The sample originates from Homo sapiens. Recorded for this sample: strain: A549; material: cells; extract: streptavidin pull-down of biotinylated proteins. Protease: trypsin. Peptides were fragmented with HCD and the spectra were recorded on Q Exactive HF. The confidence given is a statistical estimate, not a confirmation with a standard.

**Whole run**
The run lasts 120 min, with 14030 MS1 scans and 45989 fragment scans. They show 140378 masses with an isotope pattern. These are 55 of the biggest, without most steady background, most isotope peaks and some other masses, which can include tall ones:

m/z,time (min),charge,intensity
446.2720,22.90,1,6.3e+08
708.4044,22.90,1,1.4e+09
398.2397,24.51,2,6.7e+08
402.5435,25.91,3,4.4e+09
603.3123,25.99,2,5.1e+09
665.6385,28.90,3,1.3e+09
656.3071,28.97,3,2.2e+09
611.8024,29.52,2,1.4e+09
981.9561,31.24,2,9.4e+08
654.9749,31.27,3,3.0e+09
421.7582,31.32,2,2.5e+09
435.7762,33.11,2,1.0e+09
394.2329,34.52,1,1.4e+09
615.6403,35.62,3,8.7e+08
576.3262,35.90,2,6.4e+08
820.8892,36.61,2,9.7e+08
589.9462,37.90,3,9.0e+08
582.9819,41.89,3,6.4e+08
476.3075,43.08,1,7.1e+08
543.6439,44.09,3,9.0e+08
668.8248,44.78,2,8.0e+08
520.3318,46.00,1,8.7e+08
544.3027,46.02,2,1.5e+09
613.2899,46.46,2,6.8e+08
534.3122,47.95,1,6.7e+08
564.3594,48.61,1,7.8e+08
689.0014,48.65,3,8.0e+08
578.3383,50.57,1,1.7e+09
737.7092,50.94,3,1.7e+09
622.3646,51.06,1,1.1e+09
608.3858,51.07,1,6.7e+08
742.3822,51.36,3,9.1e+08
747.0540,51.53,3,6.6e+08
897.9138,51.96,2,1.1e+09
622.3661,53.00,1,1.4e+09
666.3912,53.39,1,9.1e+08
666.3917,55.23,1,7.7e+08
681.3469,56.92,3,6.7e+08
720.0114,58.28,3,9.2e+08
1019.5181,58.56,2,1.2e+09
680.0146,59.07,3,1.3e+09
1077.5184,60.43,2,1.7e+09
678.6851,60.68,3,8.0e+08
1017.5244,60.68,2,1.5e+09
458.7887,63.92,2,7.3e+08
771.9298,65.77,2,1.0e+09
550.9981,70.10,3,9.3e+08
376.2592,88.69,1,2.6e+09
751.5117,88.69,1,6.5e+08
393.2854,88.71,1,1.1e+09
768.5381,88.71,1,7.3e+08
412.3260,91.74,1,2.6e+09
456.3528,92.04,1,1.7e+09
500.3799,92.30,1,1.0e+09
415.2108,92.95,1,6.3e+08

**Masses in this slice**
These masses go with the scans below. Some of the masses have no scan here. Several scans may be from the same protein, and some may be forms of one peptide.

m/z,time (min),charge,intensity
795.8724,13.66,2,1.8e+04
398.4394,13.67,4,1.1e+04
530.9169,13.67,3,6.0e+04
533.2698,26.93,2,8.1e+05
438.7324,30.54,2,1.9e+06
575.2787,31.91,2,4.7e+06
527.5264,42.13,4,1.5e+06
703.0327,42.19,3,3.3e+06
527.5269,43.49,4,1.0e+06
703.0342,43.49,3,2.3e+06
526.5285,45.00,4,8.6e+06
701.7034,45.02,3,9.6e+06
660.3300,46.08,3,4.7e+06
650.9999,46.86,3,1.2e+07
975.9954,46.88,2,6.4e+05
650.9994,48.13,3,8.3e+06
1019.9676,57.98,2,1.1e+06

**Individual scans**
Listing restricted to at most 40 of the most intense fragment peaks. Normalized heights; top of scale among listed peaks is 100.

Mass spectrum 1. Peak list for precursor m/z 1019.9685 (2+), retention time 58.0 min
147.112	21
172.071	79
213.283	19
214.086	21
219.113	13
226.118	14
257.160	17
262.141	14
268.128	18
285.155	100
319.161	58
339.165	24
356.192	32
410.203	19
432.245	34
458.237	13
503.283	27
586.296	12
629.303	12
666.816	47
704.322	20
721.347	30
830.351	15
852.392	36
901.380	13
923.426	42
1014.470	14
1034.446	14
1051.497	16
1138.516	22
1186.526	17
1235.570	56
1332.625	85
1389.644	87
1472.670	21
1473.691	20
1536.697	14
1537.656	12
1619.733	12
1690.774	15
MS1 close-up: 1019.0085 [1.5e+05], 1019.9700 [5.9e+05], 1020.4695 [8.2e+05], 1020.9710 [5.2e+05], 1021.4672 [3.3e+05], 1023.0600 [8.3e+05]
Best match: NGIAFM[Oxidation]GPPSQAMW[Dioxidation]ALGDK
Assignment confidence: 90%
Assigned peaks: 147.112 [y1], 172.071 [b2], 219.113 [internal-AF], 257.160 [a3], 262.141 [y2], 268.128 [b3-NH3], 285.155 [b3], 319.161 [y3], 339.165 [b4-NH3], 356.192 [b4], 410.203 [internal-PPSQ], 432.245 [y4], 503.283 [y5], 586.296 [b6-CH4SO], 666.816 [y12++], 704.322 [y6-NH3], 721.347 [y6], 852.392 [y7], 923.426 [y8], 1051.497 [y9], 1138.516 [y10], 1235.570 [y11], 1332.625 [y12], 1389.644 [y13]

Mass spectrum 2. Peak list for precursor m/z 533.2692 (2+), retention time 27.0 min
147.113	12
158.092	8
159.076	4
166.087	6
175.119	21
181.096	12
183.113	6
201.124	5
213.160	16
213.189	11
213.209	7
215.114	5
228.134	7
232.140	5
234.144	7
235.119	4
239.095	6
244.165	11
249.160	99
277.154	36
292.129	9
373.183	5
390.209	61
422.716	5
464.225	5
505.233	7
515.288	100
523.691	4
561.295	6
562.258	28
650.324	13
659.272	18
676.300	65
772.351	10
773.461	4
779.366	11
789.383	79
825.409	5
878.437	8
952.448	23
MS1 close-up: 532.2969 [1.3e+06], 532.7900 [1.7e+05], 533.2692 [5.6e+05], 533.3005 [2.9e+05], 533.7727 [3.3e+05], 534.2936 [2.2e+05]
Best match: IYLNGDGTGR
Assignment confidence: 99%
Assigned peaks: 158.092 [y1-NH3], 159.076 [internal-GT], 175.119 [y1], 215.114 [y2-NH3], 228.134 [internal-LN], 232.140 [y2], 249.160 [a2], 277.154 [b2], 373.183 [y4-NH3], 390.209 [y4], 505.233 [y5], 562.258 [y6], 659.272 [y7-NH3], 676.300 [y7], 772.351 [y8-NH3], 789.383 [y8], 952.448 [y9]

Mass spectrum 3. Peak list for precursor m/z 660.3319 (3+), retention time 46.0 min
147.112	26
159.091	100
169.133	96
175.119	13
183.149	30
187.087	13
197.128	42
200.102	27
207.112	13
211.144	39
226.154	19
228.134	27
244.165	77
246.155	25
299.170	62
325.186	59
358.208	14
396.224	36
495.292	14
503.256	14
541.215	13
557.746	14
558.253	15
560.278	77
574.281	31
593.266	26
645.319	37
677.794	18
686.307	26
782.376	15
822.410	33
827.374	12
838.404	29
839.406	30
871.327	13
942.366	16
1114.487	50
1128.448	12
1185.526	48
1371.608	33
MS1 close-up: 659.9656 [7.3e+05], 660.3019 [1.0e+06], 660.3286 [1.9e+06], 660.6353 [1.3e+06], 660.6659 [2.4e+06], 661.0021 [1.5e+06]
Best match: IPVQAVWAGW[Dioxidation]GHASENPK
Assignment confidence: 90%
Assigned peaks: 147.112 [y1], 159.091 [imm(W)], 169.133 [internal-PV-CO], 183.149 [a2], 197.128 [internal-PV], 200.102 [internal-QA], 211.144 [b2], 226.154 [y2-H2O], 228.134 [internal-VQ], 244.165 [y2], 299.170 [internal-VQA], 325.186 [internal-PVQ], 358.208 [y3], 396.224 [internal-PVQA], 495.292 [internal-PVQAV], 557.746 [y10++], 558.253 [y10++ M+1], 574.281 [y5], 593.266 [y11++], 645.319 [y6], 677.794 [y12-NH3++], 686.307 [y12++], 782.376 [y7], 839.406 [y8], 1114.487 [y10], 1185.526 [y11], 1371.608 [y12]

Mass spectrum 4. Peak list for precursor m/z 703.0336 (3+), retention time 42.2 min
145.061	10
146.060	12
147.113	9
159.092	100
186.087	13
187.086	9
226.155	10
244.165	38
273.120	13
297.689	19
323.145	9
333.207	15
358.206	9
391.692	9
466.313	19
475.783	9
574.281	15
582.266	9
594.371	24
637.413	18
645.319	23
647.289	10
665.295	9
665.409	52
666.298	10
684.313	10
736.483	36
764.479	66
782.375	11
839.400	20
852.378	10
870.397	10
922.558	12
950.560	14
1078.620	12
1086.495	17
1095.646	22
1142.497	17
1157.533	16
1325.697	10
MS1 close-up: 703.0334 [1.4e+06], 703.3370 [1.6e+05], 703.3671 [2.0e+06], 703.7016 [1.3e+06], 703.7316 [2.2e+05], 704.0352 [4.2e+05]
Against scan 3, the neutral mass is about 128.11 Da heavier. Shared peaks include scan 3's y1, y2, y3, y5, y6, y7 and y8.
Best match: RIPVQAVWAGW[Trp->Kynurenin]GHASENPK
Assignment confidence: 90%
Assigned peaks: 147.113 [y1], 159.092 [imm(W)], 226.155 [y2-H2O], 244.165 [y2], 297.689 [b5++], 333.207 [b6++], 358.206 [y3], 391.692 [y7++], 466.313 [b4], 475.783 [b8++], 574.281 [y5], 594.371 [b5], 637.413 [a6], 645.319 [y6], 665.409 [b6], 736.483 [a7], 764.479 [b7], 782.375 [y7], 839.400 [y8], 922.558 [a8], 950.560 [b8], 1078.620 [b10], 1086.495 [y10], 1157.533 [y11]

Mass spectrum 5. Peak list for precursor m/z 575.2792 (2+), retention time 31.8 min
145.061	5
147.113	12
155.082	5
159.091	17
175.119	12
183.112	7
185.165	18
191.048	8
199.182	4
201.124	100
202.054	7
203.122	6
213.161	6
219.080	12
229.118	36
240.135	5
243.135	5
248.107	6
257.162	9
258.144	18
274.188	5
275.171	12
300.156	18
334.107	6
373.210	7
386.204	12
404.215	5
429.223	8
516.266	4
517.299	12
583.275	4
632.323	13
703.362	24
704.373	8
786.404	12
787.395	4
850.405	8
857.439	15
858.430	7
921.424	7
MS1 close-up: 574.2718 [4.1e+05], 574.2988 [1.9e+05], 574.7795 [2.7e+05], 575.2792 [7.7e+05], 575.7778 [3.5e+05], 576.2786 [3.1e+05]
Best match: DLAM[Oxidation]ADLEQK
Assignment confidence: 99%
Assigned peaks: 147.113 [y1], 201.124 [a2], 219.080 [internal-AM[Oxidation]], 229.118 [b2], 243.135 [internal-LE], 257.162 [y2-H2O], 258.144 [y2-NH3], 275.171 [y2], 300.156 [b3], 334.107 [internal-M[Oxidation]AD], 386.204 [y3-H2O], 404.215 [y3], 517.299 [y4], 632.323 [y5], 703.362 [y6], 786.404 [y7-CH4SO], 850.405 [y7], 857.439 [y8-CH4SO], 921.424 [y8]

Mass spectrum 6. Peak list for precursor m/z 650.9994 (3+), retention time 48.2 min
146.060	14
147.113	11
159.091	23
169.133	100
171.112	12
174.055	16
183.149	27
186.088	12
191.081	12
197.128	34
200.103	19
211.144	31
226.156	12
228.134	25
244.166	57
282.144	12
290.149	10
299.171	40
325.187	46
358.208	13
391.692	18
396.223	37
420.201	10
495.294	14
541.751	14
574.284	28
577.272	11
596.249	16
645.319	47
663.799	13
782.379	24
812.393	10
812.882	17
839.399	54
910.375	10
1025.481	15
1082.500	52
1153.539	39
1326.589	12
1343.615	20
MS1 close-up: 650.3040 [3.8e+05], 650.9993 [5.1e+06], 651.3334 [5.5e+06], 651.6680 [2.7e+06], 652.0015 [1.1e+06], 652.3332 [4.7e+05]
Relative to scan 4, this peptide measures about 156.10 Da lighter. Recurring here: that scan's y1, y2, y3, y5, y6, y7, y7++ and y8.
Best match: IPVQAVW[Trp->Kynurenin]AGWGHASENPK
Assignment confidence: 90%
Assigned peaks: 147.113 [y1], 159.091 [imm(W)], 169.133 [internal-PV-CO], 171.112 [internal-AV], 183.149 [a2], 197.128 [internal-PV], 200.103 [internal-QA], 211.144 [b2], 226.156 [y2-H2O], 228.134 [internal-VQ], 244.166 [y2], 290.149 [internal-VW[Trp->Kynurenin]], 299.171 [internal-VQA], 325.187 [internal-PVQ], 358.208 [y3], 391.692 [y7++], 396.223 [internal-PVQA], 420.201 [y8++], 495.294 [internal-PVQAV], 541.751 [y10++], 574.284 [y5], 577.272 [y11++], 645.319 [y6], 663.799 [y12-NH3++], 782.379 [y7], 812.393 [y15-H2O++], 812.882 [y15-NH3++], 839.399 [y8], 1025.481 [y9], 1082.500 [y10], 1153.539 [y11], 1326.589 [y12-NH3], 1343.615 [y12]

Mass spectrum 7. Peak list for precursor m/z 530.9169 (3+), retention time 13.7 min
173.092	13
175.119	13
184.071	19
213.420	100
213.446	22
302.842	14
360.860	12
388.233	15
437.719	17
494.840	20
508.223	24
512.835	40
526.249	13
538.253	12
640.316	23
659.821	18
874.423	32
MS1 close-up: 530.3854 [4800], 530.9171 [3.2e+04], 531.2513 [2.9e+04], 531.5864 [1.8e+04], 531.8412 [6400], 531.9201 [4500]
Best match: GGSAAATSNPHHDNVR
Assignment confidence: 90%
Assigned peaks: 175.119 [y1], 184.071 [b3-H2O], 388.233 [y3], 437.719 [y7++], 538.253 [y9++], 640.316 [y5], 659.821 [y12++], 874.423 [y7]

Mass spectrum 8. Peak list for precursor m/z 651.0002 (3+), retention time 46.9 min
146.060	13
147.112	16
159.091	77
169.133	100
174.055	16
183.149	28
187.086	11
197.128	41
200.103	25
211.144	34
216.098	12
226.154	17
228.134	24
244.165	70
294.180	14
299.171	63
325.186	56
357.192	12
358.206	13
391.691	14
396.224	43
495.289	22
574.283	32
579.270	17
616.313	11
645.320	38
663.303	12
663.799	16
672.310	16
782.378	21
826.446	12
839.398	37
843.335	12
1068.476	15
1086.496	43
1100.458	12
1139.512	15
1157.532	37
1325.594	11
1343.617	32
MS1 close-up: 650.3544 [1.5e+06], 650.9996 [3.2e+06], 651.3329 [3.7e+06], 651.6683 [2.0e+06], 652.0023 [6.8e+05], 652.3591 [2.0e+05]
The same precursor as scan 6. A modification may sit on another residue here, which would move the fragments between the two sites. Shared peaks include scan 6's y2, y3, y5, y6, y7, y7++, y8 and y12.
Best match: IPVQAVWAGW[Trp->Kynurenin]GHASENPK
Assignment confidence: 90%
Assigned peaks: 147.112 [y1], 159.091 [imm(W)], 169.133 [internal-PV-CO], 183.149 [a2], 197.128 [internal-PV], 200.103 [internal-QA], 211.144 [b2], 226.154 [y2-H2O], 228.134 [internal-VQ], 244.165 [y2], 299.171 [internal-VQA], 325.186 [internal-PVQ], 357.192 [internal-AVW], 358.206 [y3], 391.691 [y7++], 396.224 [internal-PVQA], 495.289 [internal-PVQAV], 574.283 [y5], 579.270 [y11++], 645.320 [y6], 663.303 [y12-H2O++], 663.799 [y12-NH3++], 672.310 [y12++], 782.378 [y7], 839.398 [y8], 1068.476 [y10-H2O], 1086.496 [y10], 1139.512 [y11-H2O], 1157.532 [y11], 1325.594 [y12-H2O], 1343.617 [y12]

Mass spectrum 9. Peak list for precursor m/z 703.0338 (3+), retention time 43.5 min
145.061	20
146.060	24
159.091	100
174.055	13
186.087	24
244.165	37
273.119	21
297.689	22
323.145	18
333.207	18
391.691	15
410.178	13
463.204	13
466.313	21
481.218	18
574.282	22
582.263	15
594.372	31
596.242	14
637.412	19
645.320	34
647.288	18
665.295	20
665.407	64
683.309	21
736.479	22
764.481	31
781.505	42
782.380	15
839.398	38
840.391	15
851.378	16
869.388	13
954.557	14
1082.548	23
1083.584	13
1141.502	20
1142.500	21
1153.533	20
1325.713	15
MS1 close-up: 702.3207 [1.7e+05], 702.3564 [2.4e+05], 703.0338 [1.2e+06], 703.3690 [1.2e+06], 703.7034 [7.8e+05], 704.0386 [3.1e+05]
Same precursor as scan 4. A modification may sit on another residue here, which would move the fragments between the two sites. Recurring here: that scan's b6++, b7, y2, y5, y6, y7, y7++ and y8.
Best match: RIPVQAVW[Trp->Kynurenin]AGWGHASENPK
Assignment confidence: 90%
Assigned peaks: 159.091 [imm(W)], 244.165 [y2], 297.689 [b5++], 333.207 [b6++], 391.691 [y7++], 466.313 [b4], 574.282 [y5], 594.372 [b5], 637.412 [a6], 645.320 [y6], 665.407 [b6], 736.479 [a7], 764.481 [b7], 782.380 [y7], 839.398 [y8], 954.557 [b8], 1153.533 [y11], 1325.713 [b12]

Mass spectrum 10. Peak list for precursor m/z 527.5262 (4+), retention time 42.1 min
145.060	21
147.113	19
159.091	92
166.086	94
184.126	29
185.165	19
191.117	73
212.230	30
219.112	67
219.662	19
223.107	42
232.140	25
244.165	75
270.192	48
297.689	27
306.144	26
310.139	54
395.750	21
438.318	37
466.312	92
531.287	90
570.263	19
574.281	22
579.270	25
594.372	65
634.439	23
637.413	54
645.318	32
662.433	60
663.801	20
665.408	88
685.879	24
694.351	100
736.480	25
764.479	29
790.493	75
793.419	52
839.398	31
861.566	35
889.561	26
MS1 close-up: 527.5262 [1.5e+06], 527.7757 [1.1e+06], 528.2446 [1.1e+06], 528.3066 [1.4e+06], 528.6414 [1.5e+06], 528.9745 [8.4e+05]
The same neutral mass as scan 4, in a different charge state and at about the same time. Recurring here: that scan's b5++, b6, b7, y1, y2, y5, y6 and y8.
Best match: RIPVQAVWAGW[Trp->Kynurenin]GHASENPK
Assignment confidence: 80%
Also possible: RIPVQAVW[Trp->Kynurenin]AGWGHASENPK - 5%
Assigned peaks for the first candidate: 147.113 [y1], 159.091 [imm(W)], 184.126 [b3++], 244.165 [y2], 270.192 [b2], 297.689 [b5++], 438.318 [a4], 466.312 [b4], 570.263 [y11-H2O++], 574.281 [y5], 579.270 [y11++], 594.372 [b5], 637.413 [a6], 645.318 [y6], 663.801 [y12-NH3++], 665.408 [b6], 736.480 [a7], 764.479 [b7], 839.398 [y8]

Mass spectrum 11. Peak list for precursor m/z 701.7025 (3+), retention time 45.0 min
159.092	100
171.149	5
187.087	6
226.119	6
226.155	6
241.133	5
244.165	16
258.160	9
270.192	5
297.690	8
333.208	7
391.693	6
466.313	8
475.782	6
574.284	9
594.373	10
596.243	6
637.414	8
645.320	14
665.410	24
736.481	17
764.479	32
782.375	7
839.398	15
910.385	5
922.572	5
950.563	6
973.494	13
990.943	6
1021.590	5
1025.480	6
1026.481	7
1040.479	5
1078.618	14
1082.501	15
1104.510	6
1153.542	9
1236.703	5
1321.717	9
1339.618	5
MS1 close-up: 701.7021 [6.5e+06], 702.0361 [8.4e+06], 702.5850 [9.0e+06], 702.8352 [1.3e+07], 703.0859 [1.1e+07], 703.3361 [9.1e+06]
Compared with scan 4, this peptide measures about 3.99 Da lighter. The peaks in common include scan 4's b8++, b10, y2, y5, y6, y7, y7++ and y8. Moved by the same mass: scan 4's y10 to 1082.501, y11 to 1153.542.
Best match: RIPVQAVWAGWGHASENPK
Assignment confidence: 99%
Assigned peaks: 159.092 [imm(W)], 226.155 [y2-H2O], 244.165 [y2], 270.192 [b2], 297.690 [b5++], 333.208 [b6++], 391.693 [y7++], 466.313 [b4], 475.782 [b8++], 574.284 [y5], 594.373 [b5], 637.414 [a6], 645.320 [y6], 665.410 [b6], 736.481 [a7], 764.479 [b7], 782.375 [y7], 839.398 [y8], 950.563 [b8], 1021.590 [b9], 1025.480 [y9], 1026.481 [y9 M+1], 1078.618 [b10], 1082.501 [y10], 1153.542 [y11], 1321.717 [b12], 1339.618 [y12]

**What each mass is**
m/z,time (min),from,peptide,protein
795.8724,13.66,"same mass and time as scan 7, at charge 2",GGSAAATSNPHHDNVR,MFF
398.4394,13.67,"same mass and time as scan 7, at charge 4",GGSAAATSNPHHDNVR,MFF
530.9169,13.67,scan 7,GGSAAATSNPHHDNVR,MFF
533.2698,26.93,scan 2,IYLNGDGTGR,TRAF2
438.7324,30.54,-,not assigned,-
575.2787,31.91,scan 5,DLAM[Oxidation]ADLEQK,TRAF2
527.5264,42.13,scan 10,RIPVQAVWAGW[Trp->Kynurenin]GHASENPK (site uncertain),ACACA (or a close relative)
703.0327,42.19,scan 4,RIPVQAVWAGW[Trp->Kynurenin]GHASENPK,ACACA (or a close relative)
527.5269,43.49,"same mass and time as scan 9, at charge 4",RIPVQAVW[Trp->Kynurenin]AGWGHASENPK,ACACA (or a close relative)
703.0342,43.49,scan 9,RIPVQAVW[Trp->Kynurenin]AGWGHASENPK,ACACA (or a close relative)
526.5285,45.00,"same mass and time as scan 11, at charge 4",RIPVQAVWAGWGHASENPK,ACACA (or a close relative)
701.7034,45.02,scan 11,RIPVQAVWAGWGHASENPK,ACACA (or a close relative)
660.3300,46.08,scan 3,IPVQAVWAGW[Dioxidation]GHASENPK,ACACA (or a close relative)
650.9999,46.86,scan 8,IPVQAVWAGW[Trp->Kynurenin]GHASENPK,ACACA (or a close relative)
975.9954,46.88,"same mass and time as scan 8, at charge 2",IPVQAVWAGW[Trp->Kynurenin]GHASENPK,ACACA (or a close relative)
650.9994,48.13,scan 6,IPVQAVW[Trp->Kynurenin]AGWGHASENPK,ACACA (or a close relative)
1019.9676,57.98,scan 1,NGIAFM[Oxidation]GPPSQAMW[Dioxidation]ALGDK,ACACA

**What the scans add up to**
- Scans 1, 3, 4, 6, 8, 9, 10 and 11: 3 peptides of Acetyl-CoA carboxylase 1 (ACACA, Q13085). These scans cover residues 199-217 and 225-243 of its 2346 residues. 2 of the peptides could also come from a close relative.
- Scans 2 and 5: 2 peptides of TNF receptor-associated factor 2 (TRAF2, Q12933). These scans cover residues 332-341 and 394-403 of its 501 residues.